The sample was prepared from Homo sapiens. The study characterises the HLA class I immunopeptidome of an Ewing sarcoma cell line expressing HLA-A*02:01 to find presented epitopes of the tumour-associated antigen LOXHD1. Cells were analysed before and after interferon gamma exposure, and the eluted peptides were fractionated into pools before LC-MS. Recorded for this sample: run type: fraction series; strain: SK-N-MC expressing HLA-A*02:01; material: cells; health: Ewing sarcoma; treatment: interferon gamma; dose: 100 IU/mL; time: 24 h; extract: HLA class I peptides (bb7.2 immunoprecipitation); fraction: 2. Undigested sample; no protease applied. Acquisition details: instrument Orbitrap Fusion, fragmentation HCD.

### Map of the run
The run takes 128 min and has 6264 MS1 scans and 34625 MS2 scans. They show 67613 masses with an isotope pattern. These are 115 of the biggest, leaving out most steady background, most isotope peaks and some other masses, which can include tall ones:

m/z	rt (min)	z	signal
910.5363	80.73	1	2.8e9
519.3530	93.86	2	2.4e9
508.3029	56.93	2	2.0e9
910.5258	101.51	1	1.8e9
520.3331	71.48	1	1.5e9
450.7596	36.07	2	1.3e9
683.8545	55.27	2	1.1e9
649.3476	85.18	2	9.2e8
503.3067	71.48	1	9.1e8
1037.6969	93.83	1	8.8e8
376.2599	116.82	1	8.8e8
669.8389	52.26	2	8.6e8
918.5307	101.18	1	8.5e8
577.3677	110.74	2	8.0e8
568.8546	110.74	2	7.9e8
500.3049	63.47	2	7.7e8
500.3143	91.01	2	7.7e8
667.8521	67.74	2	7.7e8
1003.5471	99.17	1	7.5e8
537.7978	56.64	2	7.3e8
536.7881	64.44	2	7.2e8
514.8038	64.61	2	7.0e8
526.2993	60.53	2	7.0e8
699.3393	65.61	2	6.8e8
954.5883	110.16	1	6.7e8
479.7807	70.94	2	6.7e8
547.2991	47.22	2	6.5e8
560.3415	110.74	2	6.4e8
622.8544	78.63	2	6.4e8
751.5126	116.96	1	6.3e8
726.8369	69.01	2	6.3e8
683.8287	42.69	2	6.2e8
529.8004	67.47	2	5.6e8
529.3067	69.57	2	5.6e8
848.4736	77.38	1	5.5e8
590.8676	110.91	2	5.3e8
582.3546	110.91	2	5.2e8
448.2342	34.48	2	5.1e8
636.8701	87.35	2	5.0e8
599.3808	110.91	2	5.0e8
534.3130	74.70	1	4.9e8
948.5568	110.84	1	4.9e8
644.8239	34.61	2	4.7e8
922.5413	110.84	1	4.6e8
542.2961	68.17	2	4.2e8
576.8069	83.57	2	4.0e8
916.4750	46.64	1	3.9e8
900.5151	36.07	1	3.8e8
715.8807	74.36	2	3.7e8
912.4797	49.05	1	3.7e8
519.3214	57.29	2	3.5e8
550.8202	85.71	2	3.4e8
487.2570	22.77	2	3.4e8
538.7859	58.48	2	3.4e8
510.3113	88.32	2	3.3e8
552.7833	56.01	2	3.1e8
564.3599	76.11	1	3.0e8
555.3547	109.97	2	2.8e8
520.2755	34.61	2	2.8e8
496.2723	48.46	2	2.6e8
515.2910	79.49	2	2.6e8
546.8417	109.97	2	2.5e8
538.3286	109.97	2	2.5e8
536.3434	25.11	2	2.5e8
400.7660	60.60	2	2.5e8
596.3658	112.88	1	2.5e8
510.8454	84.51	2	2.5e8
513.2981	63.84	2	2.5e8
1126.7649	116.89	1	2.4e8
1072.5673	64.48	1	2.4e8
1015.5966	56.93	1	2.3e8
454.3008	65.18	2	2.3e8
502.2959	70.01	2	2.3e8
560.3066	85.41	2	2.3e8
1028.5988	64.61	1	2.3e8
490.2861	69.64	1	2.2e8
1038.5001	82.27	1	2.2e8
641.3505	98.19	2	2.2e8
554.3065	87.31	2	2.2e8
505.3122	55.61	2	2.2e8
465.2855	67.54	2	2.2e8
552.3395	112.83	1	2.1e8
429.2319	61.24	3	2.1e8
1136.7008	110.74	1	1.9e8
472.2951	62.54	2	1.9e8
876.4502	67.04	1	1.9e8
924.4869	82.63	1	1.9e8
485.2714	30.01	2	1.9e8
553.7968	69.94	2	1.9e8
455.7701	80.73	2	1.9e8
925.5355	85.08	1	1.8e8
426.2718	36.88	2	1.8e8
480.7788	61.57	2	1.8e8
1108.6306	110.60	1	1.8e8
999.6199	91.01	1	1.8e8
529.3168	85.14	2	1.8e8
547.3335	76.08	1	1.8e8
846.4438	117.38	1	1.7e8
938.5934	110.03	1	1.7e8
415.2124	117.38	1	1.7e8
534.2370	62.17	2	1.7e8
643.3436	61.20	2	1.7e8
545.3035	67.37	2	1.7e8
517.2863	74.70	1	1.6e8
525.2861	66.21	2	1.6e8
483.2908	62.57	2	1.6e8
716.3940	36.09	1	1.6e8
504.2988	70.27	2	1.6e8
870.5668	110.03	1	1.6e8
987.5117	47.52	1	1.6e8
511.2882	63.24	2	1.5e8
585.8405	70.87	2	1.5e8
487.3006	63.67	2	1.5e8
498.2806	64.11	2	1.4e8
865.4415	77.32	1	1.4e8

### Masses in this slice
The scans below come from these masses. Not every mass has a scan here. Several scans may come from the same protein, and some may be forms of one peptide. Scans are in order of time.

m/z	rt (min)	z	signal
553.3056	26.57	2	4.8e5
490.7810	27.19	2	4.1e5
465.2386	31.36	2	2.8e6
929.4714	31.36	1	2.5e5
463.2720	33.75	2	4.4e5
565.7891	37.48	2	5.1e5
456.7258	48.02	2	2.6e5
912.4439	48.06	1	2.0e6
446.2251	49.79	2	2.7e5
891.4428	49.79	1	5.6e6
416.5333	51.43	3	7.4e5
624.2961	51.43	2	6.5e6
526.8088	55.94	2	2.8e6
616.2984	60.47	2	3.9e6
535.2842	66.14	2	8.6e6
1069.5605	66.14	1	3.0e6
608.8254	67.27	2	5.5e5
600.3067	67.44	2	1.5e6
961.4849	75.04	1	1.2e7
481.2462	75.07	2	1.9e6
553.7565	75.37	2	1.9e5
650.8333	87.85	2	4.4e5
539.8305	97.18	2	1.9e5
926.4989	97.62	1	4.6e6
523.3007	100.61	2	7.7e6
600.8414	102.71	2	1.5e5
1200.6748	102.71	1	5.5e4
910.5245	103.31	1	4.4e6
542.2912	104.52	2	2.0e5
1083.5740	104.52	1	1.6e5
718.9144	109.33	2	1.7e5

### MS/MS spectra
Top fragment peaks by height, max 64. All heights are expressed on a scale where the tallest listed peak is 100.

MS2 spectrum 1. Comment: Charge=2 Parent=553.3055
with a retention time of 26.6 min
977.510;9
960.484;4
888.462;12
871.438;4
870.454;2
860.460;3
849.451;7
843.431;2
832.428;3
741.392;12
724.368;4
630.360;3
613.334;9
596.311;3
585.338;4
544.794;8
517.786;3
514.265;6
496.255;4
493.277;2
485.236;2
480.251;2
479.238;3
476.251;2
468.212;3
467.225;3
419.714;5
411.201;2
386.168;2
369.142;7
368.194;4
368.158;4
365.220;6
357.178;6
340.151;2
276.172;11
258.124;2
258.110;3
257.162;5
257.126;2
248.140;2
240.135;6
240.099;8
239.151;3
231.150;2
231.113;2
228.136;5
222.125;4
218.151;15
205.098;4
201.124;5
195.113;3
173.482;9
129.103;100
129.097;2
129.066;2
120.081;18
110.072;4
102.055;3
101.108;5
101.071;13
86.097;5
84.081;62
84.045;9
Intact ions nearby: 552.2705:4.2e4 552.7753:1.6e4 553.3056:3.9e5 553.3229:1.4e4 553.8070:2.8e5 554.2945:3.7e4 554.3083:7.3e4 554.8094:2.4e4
Explained peaks: 218.15 y2, 365.22 y3, 493.28 y4, 849.45 y7, 977.51 y8, 257.16 b2, 514.27 b4, 613.33 b5, 741.39 b6, 888.46 b7, 201.12 y2-NH3, 476.25 y4-NH3, 832.43 y7-NH3, 960.48 y8-NH3, 480.25 y8-H2O²⁺, 239.15 b2-H2O, 240.14 b2-NH3, 368.19 b3-NH3, 496.26 b4-H2O, 596.31 b5-NH3, 724.37 b6-NH3, 870.45 b7-H2O, 871.44 b7-NH3, 101.11 a1, 585.34 a5, 544.79 parent-NH3²⁺, 357.18 QEV internal, 368.16 QQE-H2O internal, 386.17 QQE internal, 485.24 QQEV internal, 84.05 imm E-H2O, 84.08 imm K-NH3, 101.07 imm Q, 102.06 imm E, 120.08 imm F
Ranking:
  KQQEVQFKA, probability 99%
From: Calcium-binding and coiled-coil domain-containing protein 2 (CALCOCO2, Q13137)

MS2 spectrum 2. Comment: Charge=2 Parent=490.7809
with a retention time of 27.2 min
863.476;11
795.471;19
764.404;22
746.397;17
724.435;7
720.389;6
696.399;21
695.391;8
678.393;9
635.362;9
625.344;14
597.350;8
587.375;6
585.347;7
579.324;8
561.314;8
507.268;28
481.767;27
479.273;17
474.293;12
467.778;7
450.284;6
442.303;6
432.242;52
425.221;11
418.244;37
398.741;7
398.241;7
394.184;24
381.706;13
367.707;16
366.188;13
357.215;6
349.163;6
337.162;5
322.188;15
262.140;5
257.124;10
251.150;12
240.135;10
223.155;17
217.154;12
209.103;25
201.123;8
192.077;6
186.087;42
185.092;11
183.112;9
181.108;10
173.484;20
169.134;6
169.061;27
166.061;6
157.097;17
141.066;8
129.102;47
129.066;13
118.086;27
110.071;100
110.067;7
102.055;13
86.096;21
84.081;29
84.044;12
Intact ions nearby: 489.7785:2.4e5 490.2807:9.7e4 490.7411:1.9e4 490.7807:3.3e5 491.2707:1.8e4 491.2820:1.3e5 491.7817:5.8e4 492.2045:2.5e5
Explained peaks: 118.09 y1, 217.15 y2, 474.29 y4, 587.38 y5, 724.44 y6, 795.47 y7, 398.24 y7²⁺, 186.09 b2, 257.12 b3, 394.18 b4, 507.27 b5, 635.36 b6, 764.40 b7, 863.48 b8, 432.24 b8²⁺, 169.06 b2-NH3, 746.40 b7-H2O, 366.19 a4, 479.27 a5, 181.11 AH-CO internal, 209.10 AH internal, 223.16 HI-CO internal, 251.15 HI internal, 322.19 AHI internal, 337.16 QAH internal, 357.22 KEV internal, 450.28 AHIK internal, 84.04 imm E-H2O, 84.08 imm K-NH3, 86.10 imm L/I, 102.06 imm E, 110.07 imm H
Ranking:
  GQAHIKEVV, probability 99%
From: Protein FAM83G (FAM83G, A6ND36)

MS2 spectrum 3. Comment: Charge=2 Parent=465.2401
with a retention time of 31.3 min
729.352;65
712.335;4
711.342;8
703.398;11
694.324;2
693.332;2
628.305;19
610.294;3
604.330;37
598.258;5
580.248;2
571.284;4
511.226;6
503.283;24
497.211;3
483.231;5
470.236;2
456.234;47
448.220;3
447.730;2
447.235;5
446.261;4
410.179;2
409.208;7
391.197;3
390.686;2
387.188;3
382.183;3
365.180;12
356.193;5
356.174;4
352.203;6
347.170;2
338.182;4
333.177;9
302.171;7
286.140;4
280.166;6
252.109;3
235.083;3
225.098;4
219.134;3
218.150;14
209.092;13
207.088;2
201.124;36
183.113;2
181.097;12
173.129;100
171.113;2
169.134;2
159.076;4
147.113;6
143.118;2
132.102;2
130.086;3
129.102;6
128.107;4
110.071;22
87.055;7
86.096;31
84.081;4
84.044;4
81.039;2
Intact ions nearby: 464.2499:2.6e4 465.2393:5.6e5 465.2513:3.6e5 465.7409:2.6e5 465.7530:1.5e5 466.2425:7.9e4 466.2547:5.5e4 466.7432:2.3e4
Explained peaks: 132.10 y1, 219.13 y2, 356.19 y3, 470.24 y4, 571.28 y5, 628.31 y6, 729.35 y7, 365.18 y7²⁺, 201.12 b2, 302.17 b3, 711.34 b7, 356.17 b7²⁺, 338.18 y3-H2O, 610.29 y6-H2O, 183.11 b2-H2O, 693.33 b7-H2O, 347.17 b7-H2O²⁺, 390.69 b8-H2O²⁺, 173.13 a2, 456.23 parent-H2O²⁺, 159.08 TG internal, 207.09 HS-H2O internal, 225.10 HS internal, 252.11 NH internal, 410.18 GTNH internal, 86.10 imm L/I, 87.06 imm N, 110.07 imm H
Ranking:
  SLTGTNHSI, probability 99%
From: Alpha- and gamma-adaptin-binding protein p34 (AAGAB, Q6PD74)

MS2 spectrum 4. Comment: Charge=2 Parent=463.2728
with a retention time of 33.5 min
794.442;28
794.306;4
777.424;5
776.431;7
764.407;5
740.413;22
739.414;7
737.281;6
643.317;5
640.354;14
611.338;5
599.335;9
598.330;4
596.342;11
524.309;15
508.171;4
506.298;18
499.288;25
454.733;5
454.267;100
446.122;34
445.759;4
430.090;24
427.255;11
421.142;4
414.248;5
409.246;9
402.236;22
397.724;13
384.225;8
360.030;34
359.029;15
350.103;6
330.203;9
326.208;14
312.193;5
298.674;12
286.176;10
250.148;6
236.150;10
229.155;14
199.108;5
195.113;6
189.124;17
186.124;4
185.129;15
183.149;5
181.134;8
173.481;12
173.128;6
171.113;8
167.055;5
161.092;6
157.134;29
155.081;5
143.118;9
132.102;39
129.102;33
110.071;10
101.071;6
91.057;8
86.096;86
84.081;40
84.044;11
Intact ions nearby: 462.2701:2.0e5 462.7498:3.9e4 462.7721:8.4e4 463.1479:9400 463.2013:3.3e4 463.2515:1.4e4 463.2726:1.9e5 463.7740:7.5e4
Explained peaks: 132.10 y1, 330.20 y3, 427.26 y4, 524.31 y5, 611.34 y6, 402.24 b4, 499.29 b5, 250.15 b5²⁺, 596.34 b6, 298.67 b6²⁺, 794.44 b8, 397.72 b8²⁺, 312.19 y3-H2O, 409.25 y4-H2O, 506.30 y5-H2O, 384.23 b4-H2O, 776.43 b8-H2O, 454.27 parent-H2O²⁺, 171.11 PT-CO internal, 195.11 PP internal, 199.11 PT internal, 84.08 imm K-NH3, 86.10 imm L/I
Ranking:
  KVSSPPPTI, probability 99%
From: Tensin-1 (TNS1, Q9HBL0)

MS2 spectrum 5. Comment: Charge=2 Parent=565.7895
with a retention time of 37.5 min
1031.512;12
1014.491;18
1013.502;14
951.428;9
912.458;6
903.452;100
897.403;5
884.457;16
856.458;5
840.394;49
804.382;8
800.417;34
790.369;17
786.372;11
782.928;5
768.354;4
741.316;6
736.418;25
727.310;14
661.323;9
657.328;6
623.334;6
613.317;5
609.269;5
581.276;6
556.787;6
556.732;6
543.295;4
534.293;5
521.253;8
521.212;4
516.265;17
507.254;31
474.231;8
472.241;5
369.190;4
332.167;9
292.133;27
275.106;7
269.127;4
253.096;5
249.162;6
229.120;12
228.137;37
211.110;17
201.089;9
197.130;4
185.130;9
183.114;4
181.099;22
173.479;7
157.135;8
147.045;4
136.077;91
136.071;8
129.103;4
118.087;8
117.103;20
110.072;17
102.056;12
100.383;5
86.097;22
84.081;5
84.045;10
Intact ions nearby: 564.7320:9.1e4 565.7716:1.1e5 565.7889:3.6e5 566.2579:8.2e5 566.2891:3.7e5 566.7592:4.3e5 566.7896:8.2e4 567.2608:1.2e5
Explained peaks: 118.09 y1, 661.32 y5, 790.37 y6, 903.45 y7, 1031.51 y8, 516.27 y8²⁺, 228.14 b2, 884.46 b7, 1013.50 b8, 507.25 b8²⁺, 229.12 y2-H2O, 1014.49 y8-NH3, 211.11 b2-NH3, 856.46 a7, 556.79 parent-H2O²⁺, 84.05 imm E-H2O, 86.10 imm L/I, 102.06 imm E
Ranking:
  VQLEREEEV, probability 99%
From: U5 small nuclear ribonucleoprotein 200 kDa helicase (SNRNP200, O75643)

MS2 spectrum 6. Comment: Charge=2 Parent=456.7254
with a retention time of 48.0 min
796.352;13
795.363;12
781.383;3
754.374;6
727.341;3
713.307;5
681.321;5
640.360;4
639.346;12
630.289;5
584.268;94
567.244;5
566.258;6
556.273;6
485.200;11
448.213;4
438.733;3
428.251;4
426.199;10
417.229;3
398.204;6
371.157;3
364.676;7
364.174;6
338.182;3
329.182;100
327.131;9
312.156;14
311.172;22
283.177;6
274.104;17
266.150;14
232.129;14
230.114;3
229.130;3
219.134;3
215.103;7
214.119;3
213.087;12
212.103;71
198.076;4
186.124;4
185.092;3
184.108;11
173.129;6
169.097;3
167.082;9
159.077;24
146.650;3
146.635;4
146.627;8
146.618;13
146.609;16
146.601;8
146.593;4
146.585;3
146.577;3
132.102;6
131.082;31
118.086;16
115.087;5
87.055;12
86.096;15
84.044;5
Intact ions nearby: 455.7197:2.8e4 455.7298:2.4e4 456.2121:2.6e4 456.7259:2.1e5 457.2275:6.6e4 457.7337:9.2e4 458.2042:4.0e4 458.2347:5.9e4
Explained peaks: 118.09 y1, 232.13 y2, 329.18 y3, 428.25 y4, 639.35 y6, 754.37 y7, 159.08 b2, 274.10 b3, 371.16 b4, 485.20 b5, 584.27 b6, 681.32 b7, 795.36 b8, 214.12 y2-H2O, 215.10 y2-NH3, 311.17 y3-H2O, 312.16 y3-NH3, 566.26 b6-H2O, 567.24 b6-NH3, 131.08 a2, 556.27 a6, 448.21 parent-NH3²⁺, 184.11 PN-CO internal, 185.09 DP-CO internal, 212.10 PN internal, 213.09 DP internal, 327.13 DPN internal, 426.20 DPNV internal, 87.06 imm N
Ranking:
  SADPNVPNV, probability 99%
From: Rho GDP-dissociation inhibitor 1 (ARHGDIA, P52565)

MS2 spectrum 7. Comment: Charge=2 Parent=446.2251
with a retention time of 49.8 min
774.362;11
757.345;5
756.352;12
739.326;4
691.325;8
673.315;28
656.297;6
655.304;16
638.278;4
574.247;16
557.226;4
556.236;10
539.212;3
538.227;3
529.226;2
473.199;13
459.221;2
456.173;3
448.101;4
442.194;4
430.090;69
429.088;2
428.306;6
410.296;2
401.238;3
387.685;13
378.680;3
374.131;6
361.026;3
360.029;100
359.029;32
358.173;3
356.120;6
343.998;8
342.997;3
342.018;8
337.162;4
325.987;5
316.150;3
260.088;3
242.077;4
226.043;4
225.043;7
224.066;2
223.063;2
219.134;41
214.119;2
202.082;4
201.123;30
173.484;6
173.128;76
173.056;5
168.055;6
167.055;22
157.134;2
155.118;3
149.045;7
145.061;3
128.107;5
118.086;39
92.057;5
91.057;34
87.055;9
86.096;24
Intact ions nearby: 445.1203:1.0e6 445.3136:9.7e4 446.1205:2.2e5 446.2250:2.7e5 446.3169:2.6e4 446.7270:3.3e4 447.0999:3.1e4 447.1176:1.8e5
Explained peaks: 118.09 y1, 219.13 y2, 691.33 y7, 201.12 b2, 316.15 b3, 574.25 b6, 673.32 b7, 774.36 b8, 442.19 b5-H2O, 556.24 b6-H2O, 655.30 b7-H2O, 756.35 b8-H2O, 173.13 a2, 145.06 GS internal, 173.06 DG internal, 202.08 SN internal, 214.12 NV internal, 242.08 DGS-H2O internal, 260.09 DGS internal, 358.17 GSNV internal, 374.13 DGSN internal, 86.10 imm L/I, 87.06 imm N
Ranking:
  SIDGSNVTV, probability 99%
From: Transcriptional-regulating factor 1 (TRERF1, Q96PN7)

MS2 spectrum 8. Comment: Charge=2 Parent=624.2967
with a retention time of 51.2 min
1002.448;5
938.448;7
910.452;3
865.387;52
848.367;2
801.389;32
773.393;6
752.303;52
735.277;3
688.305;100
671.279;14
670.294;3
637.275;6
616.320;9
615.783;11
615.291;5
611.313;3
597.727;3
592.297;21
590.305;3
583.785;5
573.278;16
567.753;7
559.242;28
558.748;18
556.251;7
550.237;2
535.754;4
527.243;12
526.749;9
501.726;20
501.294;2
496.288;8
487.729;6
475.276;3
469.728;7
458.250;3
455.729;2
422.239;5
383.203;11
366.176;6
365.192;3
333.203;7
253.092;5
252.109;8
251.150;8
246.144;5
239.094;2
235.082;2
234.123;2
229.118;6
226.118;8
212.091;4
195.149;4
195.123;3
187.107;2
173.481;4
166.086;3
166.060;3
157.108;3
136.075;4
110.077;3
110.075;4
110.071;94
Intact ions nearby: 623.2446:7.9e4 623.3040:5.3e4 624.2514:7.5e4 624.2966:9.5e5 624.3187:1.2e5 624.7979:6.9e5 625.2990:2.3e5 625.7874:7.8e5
Explained peaks: 246.14 y2, 383.20 y3, 496.29 y4, 611.31 y5, 637.28 b5, 752.30 b6, 865.39 b7, 1002.45 b8, 501.73 b8²⁺, 558.75 b9²⁺, 229.12 y2-NH3, 365.19 y3-H2O, 366.18 y3-NH3, 458.25 b4-CH4SO, 573.28 b5-CH4SO, 688.31 b6-CH4SO, 735.28 b6-NH3, 801.39 b7-CH4SO, 848.37 b7-NH3, 938.45 b8-CH4SO, 550.24 b9-NH3²⁺, 592.30 parent-CH4SO²⁺, 615.29 parent-H2O²⁺, 615.78 parent-NH3²⁺, 251.15 LH internal, 252.11 HN internal, 110.07 imm H
Ranking:
  RM(+15.99)FADDLHNL, probability 99%
From: Large ribosomal subunit protein mL51 (MRPL51, Q4U2R6)

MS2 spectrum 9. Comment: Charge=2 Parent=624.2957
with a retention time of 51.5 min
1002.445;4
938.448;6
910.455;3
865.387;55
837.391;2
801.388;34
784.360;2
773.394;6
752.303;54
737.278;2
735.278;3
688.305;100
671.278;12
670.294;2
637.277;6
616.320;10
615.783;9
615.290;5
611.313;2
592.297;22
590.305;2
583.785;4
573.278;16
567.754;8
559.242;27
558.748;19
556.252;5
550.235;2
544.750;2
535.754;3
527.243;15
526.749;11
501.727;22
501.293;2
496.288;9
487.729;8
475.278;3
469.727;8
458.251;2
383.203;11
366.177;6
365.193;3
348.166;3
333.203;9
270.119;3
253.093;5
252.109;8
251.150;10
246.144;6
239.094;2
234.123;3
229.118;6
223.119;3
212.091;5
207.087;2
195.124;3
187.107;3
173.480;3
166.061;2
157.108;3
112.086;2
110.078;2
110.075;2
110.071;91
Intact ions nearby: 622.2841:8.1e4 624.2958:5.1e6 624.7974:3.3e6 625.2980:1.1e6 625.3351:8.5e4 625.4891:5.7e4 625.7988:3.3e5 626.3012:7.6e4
Same precursor as scan 8 and at about the same time. Shared peaks include scan 8's b7, b8, b8²⁺, b9²⁺, y2, y3, y4 and y5.
Explained peaks: 246.14 y2, 383.20 y3, 496.29 y4, 611.31 y5, 637.28 b5, 752.30 b6, 865.39 b7, 1002.45 b8, 501.73 b8²⁺, 558.75 b9²⁺, 229.12 y2-NH3, 365.19 y3-H2O, 366.18 y3-NH3, 458.25 b4-CH4SO, 573.28 b5-CH4SO, 688.31 b6-CH4SO, 735.28 b6-NH3, 801.39 b7-CH4SO, 938.45 b8-CH4SO, 550.24 b9-NH3²⁺, 837.39 a7, 592.30 parent-CH4SO²⁺, 615.29 parent-H2O²⁺, 615.78 parent-NH3²⁺, 251.15 LH internal, 252.11 HN internal, 110.07 imm H, 112.09 imm R-NH3
Ranking:
  RM(+15.99)FADDLHNL, probability 99%
From: Large ribosomal subunit protein mL51 (MRPL51, Q4U2R6)

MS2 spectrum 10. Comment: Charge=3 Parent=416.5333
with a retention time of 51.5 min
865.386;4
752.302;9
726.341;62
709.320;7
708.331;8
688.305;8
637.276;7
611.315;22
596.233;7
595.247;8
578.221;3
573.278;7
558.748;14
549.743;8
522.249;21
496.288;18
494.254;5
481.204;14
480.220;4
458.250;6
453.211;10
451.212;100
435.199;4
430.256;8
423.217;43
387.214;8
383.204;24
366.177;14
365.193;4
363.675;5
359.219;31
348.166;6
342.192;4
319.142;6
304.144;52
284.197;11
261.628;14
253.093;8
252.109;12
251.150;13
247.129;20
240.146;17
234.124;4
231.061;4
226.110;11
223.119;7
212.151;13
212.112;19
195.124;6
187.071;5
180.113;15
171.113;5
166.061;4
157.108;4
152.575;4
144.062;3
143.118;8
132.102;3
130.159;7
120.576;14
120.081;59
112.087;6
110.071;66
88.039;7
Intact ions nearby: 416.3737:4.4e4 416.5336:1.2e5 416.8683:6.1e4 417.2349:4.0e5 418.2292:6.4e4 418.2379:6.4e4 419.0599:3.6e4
The same neutral mass as scan 8, in a different charge state and at about the same time. The peaks in common include that scan's b5, b6, b7, b9²⁺, y3, y4 and y5.
Explained peaks: 132.10 y1, 383.20 y3, 496.29 y4, 611.32 y5, 726.34 y6, 363.68 y6²⁺, 304.14 b2, 152.58 b2²⁺, 451.21 b3, 226.11 b3²⁺, 522.25 b4, 261.63 b4²⁺, 637.28 b5, 319.14 b5²⁺, 752.30 b6, 865.39 b7, 558.75 b9²⁺, 365.19 y3-H2O, 366.18 y3-NH3, 708.33 y6-H2O, 709.32 y6-NH3, 240.15 b2-CH4SO, 144.06 b2-NH3²⁺, 387.21 b3-CH4SO, 458.25 b4-CH4SO, 573.28 b5-CH4SO, 688.31 b6-CH4SO, 549.74 b9-H2O²⁺, 423.22 a3, 494.25 a4, 187.07 AD internal, 231.06 DD internal, 251.15 LH internal, 252.11 HN internal, 480.22 DLHN internal, 481.20 DDLH internal, 88.04 imm D, 110.07 imm H, 112.09 imm R-NH3, 120.08 imm F
Ranking:
  RM(+15.99)FADDLHNL, probability 99%
From: Large ribosomal subunit protein mL51 (MRPL51, Q4U2R6)

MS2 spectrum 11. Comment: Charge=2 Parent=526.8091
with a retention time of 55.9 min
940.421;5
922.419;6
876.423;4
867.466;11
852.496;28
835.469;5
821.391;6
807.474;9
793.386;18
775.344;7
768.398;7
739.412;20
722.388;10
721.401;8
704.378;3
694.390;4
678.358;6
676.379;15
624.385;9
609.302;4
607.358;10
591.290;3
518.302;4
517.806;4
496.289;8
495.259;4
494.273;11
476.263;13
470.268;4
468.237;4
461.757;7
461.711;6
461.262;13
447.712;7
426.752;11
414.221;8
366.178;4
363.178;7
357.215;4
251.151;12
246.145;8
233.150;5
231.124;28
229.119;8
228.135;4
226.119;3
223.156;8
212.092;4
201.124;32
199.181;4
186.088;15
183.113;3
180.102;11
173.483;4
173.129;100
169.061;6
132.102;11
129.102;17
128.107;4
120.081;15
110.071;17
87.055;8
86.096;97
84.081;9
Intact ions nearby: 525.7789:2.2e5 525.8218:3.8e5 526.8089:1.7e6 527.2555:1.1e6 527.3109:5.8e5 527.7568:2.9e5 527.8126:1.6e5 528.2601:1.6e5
Explained peaks: 132.10 y1, 246.15 y2, 496.29 y4, 624.39 y5, 739.41 y6, 852.50 y7, 426.75 y7²⁺, 201.12 b2, 694.39 b6, 807.47 b7, 461.26 b8²⁺, 228.14 y2-H2O, 229.12 y2-NH3, 607.36 y5-NH3, 721.40 y6-H2O, 722.39 y6-NH3, 835.47 y7-NH3, 183.11 b2-H2O, 676.38 b6-H2O, 173.13 a2, 517.81 parent-H2O²⁺, 223.16 HL-CO internal, 251.15 HL internal, 357.22 IDK internal, 494.27 IDKH internal, 84.08 imm K-NH3, 86.10 imm L/I, 87.06 imm N, 110.07 imm H
Ranking:
  SLIDKHLNL, probability 99%
From: Rho GTPase-activating protein 10 (ARHGAP10, A1A4S6)

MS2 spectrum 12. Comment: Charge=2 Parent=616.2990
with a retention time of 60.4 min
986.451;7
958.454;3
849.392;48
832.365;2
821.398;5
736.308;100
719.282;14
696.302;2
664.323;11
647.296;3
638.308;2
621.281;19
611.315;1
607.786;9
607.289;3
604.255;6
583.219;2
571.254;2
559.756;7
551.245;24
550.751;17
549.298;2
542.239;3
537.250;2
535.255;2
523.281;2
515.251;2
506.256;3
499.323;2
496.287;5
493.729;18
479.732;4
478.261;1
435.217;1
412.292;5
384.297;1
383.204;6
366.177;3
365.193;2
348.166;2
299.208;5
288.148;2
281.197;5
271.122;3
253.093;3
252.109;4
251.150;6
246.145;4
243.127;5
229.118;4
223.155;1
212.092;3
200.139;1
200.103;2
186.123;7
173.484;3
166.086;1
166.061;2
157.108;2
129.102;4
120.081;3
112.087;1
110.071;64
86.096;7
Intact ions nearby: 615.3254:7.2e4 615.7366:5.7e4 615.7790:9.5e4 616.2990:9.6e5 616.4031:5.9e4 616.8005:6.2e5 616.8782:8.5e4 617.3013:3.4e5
Compared with scan 9, the neutral mass is about 15.99 Da lighter. Shared peaks include scan 9's y2, y3, y4 and y5. Shifted by that mass, divided by the ion's charge: that scan's b5 to 621.28, b6 to 736.31, b7 to 849.39, b8 to 986.45, b8²⁺ to 493.73.
Explained peaks: 246.15 y2, 383.20 y3, 496.29 y4, 611.32 y5, 288.15 b2, 435.22 b3, 506.26 b4, 621.28 b5, 736.31 b6, 849.39 b7, 986.45 b8, 493.73 b8²⁺, 550.75 b9²⁺, 229.12 y2-NH3, 365.19 y3-H2O, 366.18 y3-NH3, 271.12 b2-NH3, 604.26 b5-NH3, 719.28 b6-NH3, 832.37 b7-NH3, 542.24 b9-NH3²⁺, 478.26 a4, 821.40 a7, 958.45 a8, 607.29 parent-H2O²⁺, 607.79 parent-NH3²⁺, 223.16 LH-CO internal, 251.15 LH internal, 252.11 HN internal, 86.10 imm L/I, 110.07 imm H, 112.09 imm R-NH3, 120.08 imm F
Ranking:
  RMFADDLHNL, probability 99%
From: Large ribosomal subunit protein mL51 (MRPL51, Q4U2R6)

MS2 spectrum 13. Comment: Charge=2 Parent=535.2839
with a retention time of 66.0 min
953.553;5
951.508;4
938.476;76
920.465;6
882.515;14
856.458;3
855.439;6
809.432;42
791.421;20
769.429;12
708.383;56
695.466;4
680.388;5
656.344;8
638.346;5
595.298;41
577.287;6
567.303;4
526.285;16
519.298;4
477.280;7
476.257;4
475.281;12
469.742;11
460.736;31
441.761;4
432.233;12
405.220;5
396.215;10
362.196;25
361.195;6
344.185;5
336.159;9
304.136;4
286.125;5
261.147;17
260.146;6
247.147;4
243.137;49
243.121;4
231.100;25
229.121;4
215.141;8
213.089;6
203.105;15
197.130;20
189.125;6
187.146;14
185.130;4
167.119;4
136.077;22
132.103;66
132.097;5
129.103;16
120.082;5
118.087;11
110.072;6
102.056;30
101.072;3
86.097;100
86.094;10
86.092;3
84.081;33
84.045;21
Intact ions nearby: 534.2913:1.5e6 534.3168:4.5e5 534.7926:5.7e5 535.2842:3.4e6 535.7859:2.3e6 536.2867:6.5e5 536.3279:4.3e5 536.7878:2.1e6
Explained peaks: 132.10 y1, 261.15 y2, 362.20 y3, 475.28 y4, 638.35 y5, 260.15 b2, 361.20 b3, 432.23 b4, 595.30 b5, 708.38 b6, 809.43 b7, 405.22 b7²⁺, 938.48 b8, 469.74 b8²⁺, 243.14 y2-H2O, 344.19 y3-H2O, 243.12 b2-NH3, 577.29 b5-H2O, 791.42 b7-H2O, 396.22 b7-H2O²⁺, 920.47 b8-H2O, 460.74 b8-H2O²⁺, 567.30 a5, 680.39 a6, 526.29 parent-H2O²⁺, 187.15 IT-CO internal, 197.13 IT-H2O internal, 203.11 TE-CO internal, 213.09 TE-H2O internal, 215.14 IT internal, 231.10 TE internal, 286.13 MTA-H2O internal, 304.14 MTA internal, 336.16 TAY internal, 84.05 imm E-H2O, 84.08 imm K-NH3, 86.10 imm L/I, 102.06 imm E, 136.08 imm Y
Ranking:
  KMTAYITEL, probability 99%
From: Aryl hydrocarbon receptor nuclear translocator (ARNT, P27540)
Another precursor seems to contribute: RLQEELIAV, 2+, precursor 535.81. Ions: 118.09 y1, 189.13 y2, 656.34 b5, 769.43 b6, 882.52 b7, 953.55 b8

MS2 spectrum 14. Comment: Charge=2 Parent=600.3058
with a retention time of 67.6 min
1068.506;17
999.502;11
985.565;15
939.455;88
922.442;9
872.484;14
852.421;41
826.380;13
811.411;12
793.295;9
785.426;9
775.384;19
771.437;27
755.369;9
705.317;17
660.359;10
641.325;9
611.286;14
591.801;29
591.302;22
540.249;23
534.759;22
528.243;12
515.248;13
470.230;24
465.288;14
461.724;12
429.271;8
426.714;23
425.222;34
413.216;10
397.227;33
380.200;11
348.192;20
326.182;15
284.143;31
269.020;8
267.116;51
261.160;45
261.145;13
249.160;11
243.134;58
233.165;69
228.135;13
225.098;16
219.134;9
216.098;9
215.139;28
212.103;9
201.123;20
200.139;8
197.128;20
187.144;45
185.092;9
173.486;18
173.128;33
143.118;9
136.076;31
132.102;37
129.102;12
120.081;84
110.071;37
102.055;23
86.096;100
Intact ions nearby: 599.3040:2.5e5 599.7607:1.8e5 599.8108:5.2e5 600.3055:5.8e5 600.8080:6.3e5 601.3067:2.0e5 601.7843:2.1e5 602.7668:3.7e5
Explained peaks: 132.10 y1, 326.18 y3, 413.22 y4, 528.24 y5, 641.33 y6, 755.37 y7, 852.42 y8, 426.71 y8²⁺, 939.46 y9, 470.23 y9²⁺, 261.16 b2, 348.19 b3, 1068.51 b10, 534.76 b10²⁺, 233.17 a2, 591.30 parent-H2O²⁺, 173.13 LS-CO internal, 185.09 SP internal, 200.14 NL-CO internal, 201.12 LS internal, 212.10 PN internal, 225.10 SH internal, 228.14 NL internal, 86.10 imm L/I, 110.07 imm H, 120.08 imm F, 591.80 parent-H2O²⁺ 13C
Ranking:
  FLSPNLDSHGL, probability 99%
From: Uncharacterized protein C3orf38 (C3orf38, Q5JPI3)

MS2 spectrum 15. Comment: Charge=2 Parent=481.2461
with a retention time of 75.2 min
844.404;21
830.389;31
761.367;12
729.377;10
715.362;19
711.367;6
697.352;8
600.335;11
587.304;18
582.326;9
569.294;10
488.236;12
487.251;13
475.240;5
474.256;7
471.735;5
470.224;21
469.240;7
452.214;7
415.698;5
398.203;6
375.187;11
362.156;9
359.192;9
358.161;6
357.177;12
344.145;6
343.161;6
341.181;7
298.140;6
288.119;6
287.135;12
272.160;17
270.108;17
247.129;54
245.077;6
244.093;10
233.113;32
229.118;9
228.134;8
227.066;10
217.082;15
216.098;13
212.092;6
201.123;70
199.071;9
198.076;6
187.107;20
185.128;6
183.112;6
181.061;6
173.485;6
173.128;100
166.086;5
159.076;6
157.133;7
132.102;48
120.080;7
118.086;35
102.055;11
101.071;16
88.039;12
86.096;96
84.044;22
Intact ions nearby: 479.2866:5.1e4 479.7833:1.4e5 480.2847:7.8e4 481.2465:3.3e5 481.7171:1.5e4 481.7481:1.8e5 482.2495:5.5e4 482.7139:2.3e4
Explained peaks: 132.10 y1, 247.13 y2, 375.19 y3, 474.26 y4, 761.37 y7, 201.12 b2, 272.16 b3, 359.19 b4, 488.24 b5, 587.30 b6, 715.36 b7, 830.39 b8, 229.12 y2-H2O, 357.18 y3-H2O, 358.16 y3-NH3, 183.11 b2-H2O, 341.18 b4-H2O, 470.22 b5-H2O, 569.29 b6-H2O, 697.35 b7-H2O, 173.13 a2, 157.13 LA-CO internal, 159.08 AS internal, 185.13 LA internal, 199.07 SE-H2O internal, 216.10 QD-CO internal, 217.08 SE internal, 228.13 VQ internal, 244.09 QD internal, 270.11 ASE-H2O internal, 288.12 ASE internal, 343.16 VQD internal, 84.04 imm E-H2O, 86.10 imm L/I, 88.04 imm D, 101.07 imm Q, 102.06 imm E
Ranking:
  SLASEVQDL, probability 99%
From: Membrane-bound acylglycerophosphatidylinositol O-acyltransferase MBOAT7 (MBOAT7, Q96N66)
Another precursor seems to contribute: SLSQALEDV, 2+, precursor 481.25. Ions: 118.09 y1, 233.11 y2, 362.16 y3, 475.24 y4, 487.25 b5, 600.34 b6, 729.38 b7, 844.40 b8

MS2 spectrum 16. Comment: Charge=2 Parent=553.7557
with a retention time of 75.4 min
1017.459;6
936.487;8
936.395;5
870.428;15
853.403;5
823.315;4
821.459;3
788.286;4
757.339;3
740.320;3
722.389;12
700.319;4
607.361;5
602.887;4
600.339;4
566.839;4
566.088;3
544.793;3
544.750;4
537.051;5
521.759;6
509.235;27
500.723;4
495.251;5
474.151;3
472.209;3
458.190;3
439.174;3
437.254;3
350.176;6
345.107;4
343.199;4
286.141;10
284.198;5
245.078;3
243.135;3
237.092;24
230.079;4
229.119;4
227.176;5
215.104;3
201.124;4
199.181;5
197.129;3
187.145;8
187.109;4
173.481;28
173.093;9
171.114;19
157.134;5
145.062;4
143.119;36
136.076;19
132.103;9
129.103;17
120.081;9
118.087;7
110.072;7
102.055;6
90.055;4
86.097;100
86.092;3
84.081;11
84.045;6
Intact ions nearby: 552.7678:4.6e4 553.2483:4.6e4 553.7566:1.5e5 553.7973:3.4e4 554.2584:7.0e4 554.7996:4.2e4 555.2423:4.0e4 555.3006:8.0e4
Explained peaks: 90.06 y1, 237.09 y2, 350.18 y3, 823.32 y7, 936.40 y8, 171.11 b2, 284.20 b3, 757.34 b7, 870.43 b8, 1017.46 b9, 173.09 y2-CH4SO, 495.25 b5-H2O, 740.32 b7-NH3, 853.40 b8-NH3, 143.12 a2, 521.76 parent-CH4SO²⁺, 544.75 parent-H2O²⁺, 199.18 LL-CO internal, 201.12 LD-CO internal, 227.18 LL internal, 229.12 LD internal, 230.08 DN internal, 243.14 EI internal, 245.08 DE internal, 345.11 DND internal, 458.19 LDND internal, 472.21 NDEI internal, 474.15 DNDE internal, 84.05 imm E-H2O, 86.10 imm L/I, 102.06 imm E
Ranking:
  GLLDNDEIM(+15.99)A, probability 99%
From: Uncharacterized protein C3orf38 (C3orf38, Q5JPI3)

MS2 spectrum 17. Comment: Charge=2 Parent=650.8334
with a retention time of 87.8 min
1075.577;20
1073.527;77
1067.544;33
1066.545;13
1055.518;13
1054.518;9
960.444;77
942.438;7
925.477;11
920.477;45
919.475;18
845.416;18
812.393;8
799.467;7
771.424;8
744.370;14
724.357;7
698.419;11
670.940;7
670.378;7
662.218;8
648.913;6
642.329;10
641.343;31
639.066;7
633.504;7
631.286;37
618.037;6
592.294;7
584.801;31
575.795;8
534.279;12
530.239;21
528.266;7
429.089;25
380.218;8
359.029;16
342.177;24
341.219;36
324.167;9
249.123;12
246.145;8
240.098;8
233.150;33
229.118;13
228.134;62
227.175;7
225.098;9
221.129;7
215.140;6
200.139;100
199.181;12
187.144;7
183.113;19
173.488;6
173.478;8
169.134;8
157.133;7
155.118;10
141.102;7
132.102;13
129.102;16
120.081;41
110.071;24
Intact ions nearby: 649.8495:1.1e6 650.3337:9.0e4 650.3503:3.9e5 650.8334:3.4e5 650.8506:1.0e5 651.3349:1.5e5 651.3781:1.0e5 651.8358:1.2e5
Explained peaks: 342.18 y3, 530.24 y5, 631.29 y6, 744.37 y7, 845.42 y8, 960.44 y9, 1073.53 y10, 228.13 b2, 341.22 b3, 670.38 b6, 771.42 b7, 592.29 b11²⁺, 324.17 y3-H2O, 942.44 y9-H2O, 1055.52 y10-H2O, 528.27 y10-H2O²⁺, 584.80 y11-H2O²⁺, 200.14 a2, 187.14 TI-CO internal, 199.18 LI-CO internal, 215.14 TI internal, 225.10 HS internal, 227.18 LI internal, 229.12 ID internal, 110.07 imm H
Ranking:
  NLIDTITGMHSV, probability 99%
From: ATP-dependent DNA helicase DDX11 (DDX11, Q96FC9) (or a close relative)

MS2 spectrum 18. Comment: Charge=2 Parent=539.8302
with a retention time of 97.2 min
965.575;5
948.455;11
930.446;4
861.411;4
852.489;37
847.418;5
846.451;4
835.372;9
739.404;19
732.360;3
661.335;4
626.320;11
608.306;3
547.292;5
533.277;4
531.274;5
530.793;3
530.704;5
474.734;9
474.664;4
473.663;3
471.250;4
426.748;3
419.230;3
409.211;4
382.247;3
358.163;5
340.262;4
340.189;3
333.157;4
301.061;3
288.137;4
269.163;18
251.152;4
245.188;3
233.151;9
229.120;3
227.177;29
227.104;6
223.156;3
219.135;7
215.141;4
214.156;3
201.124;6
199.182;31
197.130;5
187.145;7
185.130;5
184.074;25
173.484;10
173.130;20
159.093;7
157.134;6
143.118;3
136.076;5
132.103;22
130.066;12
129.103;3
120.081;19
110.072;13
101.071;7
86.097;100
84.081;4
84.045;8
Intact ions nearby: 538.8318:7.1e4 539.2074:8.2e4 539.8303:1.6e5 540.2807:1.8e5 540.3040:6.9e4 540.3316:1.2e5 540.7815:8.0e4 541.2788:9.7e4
Explained peaks: 132.10 y1, 269.16 y2, 382.25 y3, 626.32 y5, 739.40 y6, 852.49 y7, 426.75 y7²⁺, 965.58 y8, 227.18 b2, 340.26 b3, 251.15 y2-H2O, 608.31 y5-H2O, 199.18 a2, 229.12 ID internal, 358.16 IDE internal, 471.25 IIDE internal, 84.05 imm E-H2O, 86.10 imm L/I, 110.07 imm H
Ranking:
  ILIIDEIHL, probability 50%
  LIILDEIHL, probability 50%
I/L variants: identical fragment masses.
From: U5 small nuclear ribonucleoprotein 200 kDa helicase (SNRNP200, O75643) (or a close relative)
Another precursor seems to contribute: TVQGFQWTL, 2+, precursor 540.28. Ions: 201.12 b2, 233.15 y2, 419.23 y3, 533.28 b5, 547.29 y4, 661.34 b6, 847.42 b7

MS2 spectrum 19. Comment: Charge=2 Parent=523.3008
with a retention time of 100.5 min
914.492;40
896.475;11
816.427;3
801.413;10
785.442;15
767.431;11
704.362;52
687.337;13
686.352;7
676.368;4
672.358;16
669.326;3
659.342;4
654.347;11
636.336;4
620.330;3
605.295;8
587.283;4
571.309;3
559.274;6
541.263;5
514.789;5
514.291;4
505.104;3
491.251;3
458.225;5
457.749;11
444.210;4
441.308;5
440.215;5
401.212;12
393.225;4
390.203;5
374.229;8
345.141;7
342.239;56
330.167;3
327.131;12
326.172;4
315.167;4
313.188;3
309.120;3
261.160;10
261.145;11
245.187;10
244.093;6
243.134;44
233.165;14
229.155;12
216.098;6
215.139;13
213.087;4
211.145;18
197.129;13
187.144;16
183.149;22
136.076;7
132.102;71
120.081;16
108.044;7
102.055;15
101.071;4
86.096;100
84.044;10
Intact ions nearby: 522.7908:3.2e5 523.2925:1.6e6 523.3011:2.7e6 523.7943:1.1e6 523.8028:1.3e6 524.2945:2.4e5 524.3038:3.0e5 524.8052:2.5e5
Explained peaks: 132.10 y1, 245.19 y2, 342.24 y3, 441.31 y4, 785.44 y7, 261.16 b2, 390.20 b3, 491.25 b4, 605.30 b5, 704.36 b6, 801.41 b7, 914.49 b8, 767.43 y7-H2O, 587.28 b5-H2O, 686.35 b6-H2O, 687.34 b6-NH3, 233.17 a2, 676.37 a6, 514.29 parent-H2O²⁺, 514.79 parent-NH3²⁺, 183.15 PL-CO internal, 197.13 VP internal, 211.15 PL internal, 215.14 LE-CO internal, 216.10 TN internal, 243.13 LE internal, 315.17 TNV internal, 327.13 ETN-H2O internal, 345.14 ETN internal, 444.21 ETNV internal, 458.23 LETN internal, 84.04 imm E-H2O, 86.10 imm L/I, 102.06 imm E, 120.08 imm F
Ranking:
  FLETNVPLL, probability 99%
From: Catenin alpha-1 (CTNNA1, P35221) (or a close relative)

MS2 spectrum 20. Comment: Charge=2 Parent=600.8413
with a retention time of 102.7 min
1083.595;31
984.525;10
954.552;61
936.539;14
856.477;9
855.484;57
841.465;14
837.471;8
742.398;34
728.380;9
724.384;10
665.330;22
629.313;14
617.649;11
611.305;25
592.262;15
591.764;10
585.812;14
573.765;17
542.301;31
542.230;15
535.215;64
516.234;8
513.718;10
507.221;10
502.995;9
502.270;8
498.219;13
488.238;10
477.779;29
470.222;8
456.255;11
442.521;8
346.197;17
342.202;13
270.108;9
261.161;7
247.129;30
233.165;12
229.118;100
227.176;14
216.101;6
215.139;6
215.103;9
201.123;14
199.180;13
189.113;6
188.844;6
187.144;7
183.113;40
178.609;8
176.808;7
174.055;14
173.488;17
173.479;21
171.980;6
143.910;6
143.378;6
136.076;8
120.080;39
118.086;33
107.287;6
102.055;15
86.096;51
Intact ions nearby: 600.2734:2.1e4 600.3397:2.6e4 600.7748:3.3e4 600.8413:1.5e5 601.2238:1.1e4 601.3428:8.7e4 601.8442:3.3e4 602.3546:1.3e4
Explained peaks: 118.09 y1, 247.13 y2, 346.20 y3, 227.18 b2, 629.31 b6, 742.40 b7, 855.48 b8, 954.55 b9, 1083.60 b10, 229.12 y2-H2O, 611.31 b6-H2O, 724.38 b7-H2O, 837.47 b8-H2O, 936.54 b9-H2O, 199.18 a2, 342.20 DLI internal, 86.10 imm L/I, 102.06 imm E
Ranking:
  ILGTEDLIVEV, probability 98%
From: Alpha- and gamma-adaptin-binding protein p34 (AAGAB, Q6PD74)

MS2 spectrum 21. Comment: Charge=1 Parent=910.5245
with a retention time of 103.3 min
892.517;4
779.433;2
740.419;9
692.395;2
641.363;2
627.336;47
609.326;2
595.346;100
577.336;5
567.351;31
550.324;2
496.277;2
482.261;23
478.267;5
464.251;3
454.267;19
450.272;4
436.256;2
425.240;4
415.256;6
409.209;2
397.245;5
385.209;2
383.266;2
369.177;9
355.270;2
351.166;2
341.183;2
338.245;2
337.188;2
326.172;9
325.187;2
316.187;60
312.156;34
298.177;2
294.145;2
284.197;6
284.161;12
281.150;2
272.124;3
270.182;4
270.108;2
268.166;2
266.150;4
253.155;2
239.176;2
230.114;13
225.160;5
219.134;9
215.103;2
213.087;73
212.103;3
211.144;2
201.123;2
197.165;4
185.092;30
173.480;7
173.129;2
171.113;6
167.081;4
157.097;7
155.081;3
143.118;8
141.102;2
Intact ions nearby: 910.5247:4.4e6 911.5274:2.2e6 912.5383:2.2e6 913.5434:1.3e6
Explained peaks: 219.13 y2, 316.19 y3, 415.26 y4, 627.34 y6, 740.42 y7, 171.11 b2, 284.20 b3, 496.28 b5, 595.35 b6, 692.40 b7, 779.43 b8, 201.12 y2-H2O, 298.18 y3-H2O, 397.25 y4-H2O, 609.33 y6-H2O, 478.27 b5-H2O, 577.34 b6-H2O, 143.12 a2, 567.35 a6, 892.52 parent-H2O, 157.10 PS-CO internal, 167.08 PS-H2O internal, 185.09 PS internal, 211.14 LP internal, 213.09 PD internal, 215.10 DV internal, 266.15 VPS-H2O internal, 284.16 VPS internal, 312.16 PDV internal, 326.17 LPD internal, 409.21 PDVP internal, 425.24 LPDV internal
Ranking:
  GLLPDVPSL, probability 99%
From: Membrane-bound acylglycerophosphatidylinositol O-acyltransferase MBOAT7 (MBOAT7, Q96N66)

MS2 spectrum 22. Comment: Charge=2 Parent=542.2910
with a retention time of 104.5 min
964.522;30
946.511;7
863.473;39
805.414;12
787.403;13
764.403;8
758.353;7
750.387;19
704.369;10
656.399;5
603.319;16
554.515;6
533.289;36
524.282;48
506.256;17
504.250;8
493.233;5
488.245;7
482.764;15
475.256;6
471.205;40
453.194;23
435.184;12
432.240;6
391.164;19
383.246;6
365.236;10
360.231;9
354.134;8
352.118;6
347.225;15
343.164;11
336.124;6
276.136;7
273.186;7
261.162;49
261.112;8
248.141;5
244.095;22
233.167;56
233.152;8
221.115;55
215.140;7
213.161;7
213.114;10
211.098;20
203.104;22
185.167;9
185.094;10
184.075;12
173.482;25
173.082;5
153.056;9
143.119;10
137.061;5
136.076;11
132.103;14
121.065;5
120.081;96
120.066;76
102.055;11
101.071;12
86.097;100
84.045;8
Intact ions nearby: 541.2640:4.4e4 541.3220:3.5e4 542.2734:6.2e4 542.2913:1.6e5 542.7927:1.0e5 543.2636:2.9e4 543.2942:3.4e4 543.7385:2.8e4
Explained peaks: 120.07 y1, 221.12 y2, 261.16 b2, 360.23 b3, 475.26 b4, 603.32 b5, 750.39 b6, 863.47 b7, 964.52 b8, 102.06 y1-H2O, 203.10 y2-H2O, 805.41 y7-H2O, 946.51 b8-H2O, 233.17 a2, 533.29 parent-H2O²⁺, 185.17 LV-CO internal, 213.16 LV internal, 215.14 LT internal, 244.10 DQ internal, 248.14 QF-CO internal, 276.14 QF internal, 343.16 VDQ internal, 391.16 DQF internal, 504.25 DQFL internal, 84.05 imm Q-NH3, 86.10 imm L/I, 101.07 imm Q, 120.08 imm F
Ranking:
  FLVDQFLTT, probability 99%
From: Nucleosome-remodeling factor subunit BPTF (BPTF, Q12830)

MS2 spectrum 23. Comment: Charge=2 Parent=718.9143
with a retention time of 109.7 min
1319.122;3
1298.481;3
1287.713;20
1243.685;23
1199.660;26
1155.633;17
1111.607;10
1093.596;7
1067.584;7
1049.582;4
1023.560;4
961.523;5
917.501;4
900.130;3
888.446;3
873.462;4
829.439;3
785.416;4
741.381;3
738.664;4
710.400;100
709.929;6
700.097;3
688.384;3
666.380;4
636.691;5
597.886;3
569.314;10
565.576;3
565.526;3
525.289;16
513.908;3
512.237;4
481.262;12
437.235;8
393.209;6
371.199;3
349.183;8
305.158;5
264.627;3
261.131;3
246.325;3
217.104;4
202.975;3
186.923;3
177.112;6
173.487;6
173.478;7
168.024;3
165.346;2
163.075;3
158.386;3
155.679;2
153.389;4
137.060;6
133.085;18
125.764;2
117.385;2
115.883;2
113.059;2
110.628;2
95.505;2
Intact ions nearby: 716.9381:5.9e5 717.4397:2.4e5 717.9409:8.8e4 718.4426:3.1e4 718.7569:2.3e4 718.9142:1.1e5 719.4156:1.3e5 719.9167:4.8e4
Explained peaks: none
Ranking: not identified

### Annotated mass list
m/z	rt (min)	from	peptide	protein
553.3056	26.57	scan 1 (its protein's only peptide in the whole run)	KQQEVQFKA	CALCOCO2 (rests on one peptide)
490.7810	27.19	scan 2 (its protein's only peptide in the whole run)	GQAHIKEVV	FAM83G (rests on one peptide)
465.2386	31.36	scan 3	SLTGTNHSI	AAGAB
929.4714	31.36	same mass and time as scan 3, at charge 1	SLTGTNHSI	AAGAB
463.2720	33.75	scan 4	KVSSPPPTI	TNS1
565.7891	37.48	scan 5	VQLEREEEV	SNRNP200
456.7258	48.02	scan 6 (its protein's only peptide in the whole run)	SADPNVPNV	ARHGDIA (rests on one peptide)
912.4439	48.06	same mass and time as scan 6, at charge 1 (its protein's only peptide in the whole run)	SADPNVPNV	ARHGDIA (rests on one peptide)
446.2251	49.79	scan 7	SIDGSNVTV	TRERF1
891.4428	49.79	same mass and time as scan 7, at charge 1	SIDGSNVTV	TRERF1
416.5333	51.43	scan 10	RM(+15.99)FADDLHNL	MRPL51
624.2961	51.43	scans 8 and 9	RM(+15.99)FADDLHNL	MRPL51
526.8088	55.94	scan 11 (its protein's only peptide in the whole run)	SLIDKHLNL	ARHGAP10 (rests on one peptide)
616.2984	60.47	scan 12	RMFADDLHNL	MRPL51
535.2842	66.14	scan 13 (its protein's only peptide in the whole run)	KMTAYITEL	ARNT (rests on one peptide)
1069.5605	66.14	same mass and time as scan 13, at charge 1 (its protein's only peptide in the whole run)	KMTAYITEL	ARNT (rests on one peptide)
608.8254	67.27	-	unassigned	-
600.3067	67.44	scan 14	FLSPNLDSHGL	C3orf38
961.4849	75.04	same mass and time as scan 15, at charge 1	SLASEVQDL	MBOAT7
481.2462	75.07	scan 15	SLASEVQDL	MBOAT7
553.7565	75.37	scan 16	GLLDNDEIM(+15.99)A	C3orf38
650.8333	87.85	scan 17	NLIDTITGMHSV	DDX11 (or a close relative)
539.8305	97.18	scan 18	ILIIDEIHL (I or L uncertain)	SNRNP200 (or a close relative)
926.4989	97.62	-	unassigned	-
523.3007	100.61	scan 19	FLETNVPLL	CTNNA1 (or a close relative)
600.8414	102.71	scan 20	ILGTEDLIVEV	AAGAB
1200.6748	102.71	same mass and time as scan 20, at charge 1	ILGTEDLIVEV	AAGAB
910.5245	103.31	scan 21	GLLPDVPSL	MBOAT7
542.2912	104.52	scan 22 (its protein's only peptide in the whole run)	FLVDQFLTT	BPTF (rests on one peptide)
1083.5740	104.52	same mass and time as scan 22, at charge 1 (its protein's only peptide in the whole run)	FLVDQFLTT	BPTF (rests on one peptide)
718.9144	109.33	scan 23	unassigned	-

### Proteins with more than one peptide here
- Scans 3 and 20: 2 peptides of Alpha- and gamma-adaptin-binding protein p34 (AAGAB, Q6PD74). These scans cover residues 26-36 and 189-197 of its 315 residues.
- Scans 5 and 18: 2 peptides of U5 small nuclear ribonucleoprotein 200 kDa helicase (SNRNP200, O75643). These scans cover residues 611-619 and 2039-2047 of its 2136 residues. 1 of the peptides could also come from a close relative.
- Scans 14 and 16: 2 peptides of Uncharacterized protein C3orf38 (C3orf38, Q5JPI3). These scans cover residues 19-28 and 212-222 of its 329 residues.
- Scans 15 and 21: 2 peptides of Membrane-bound acylglycerophosphatidylinositol O-acyltransferase MBOAT7 (MBOAT7, Q96N66). These scans cover residues 114-122 and 141-149 of its 472 residues.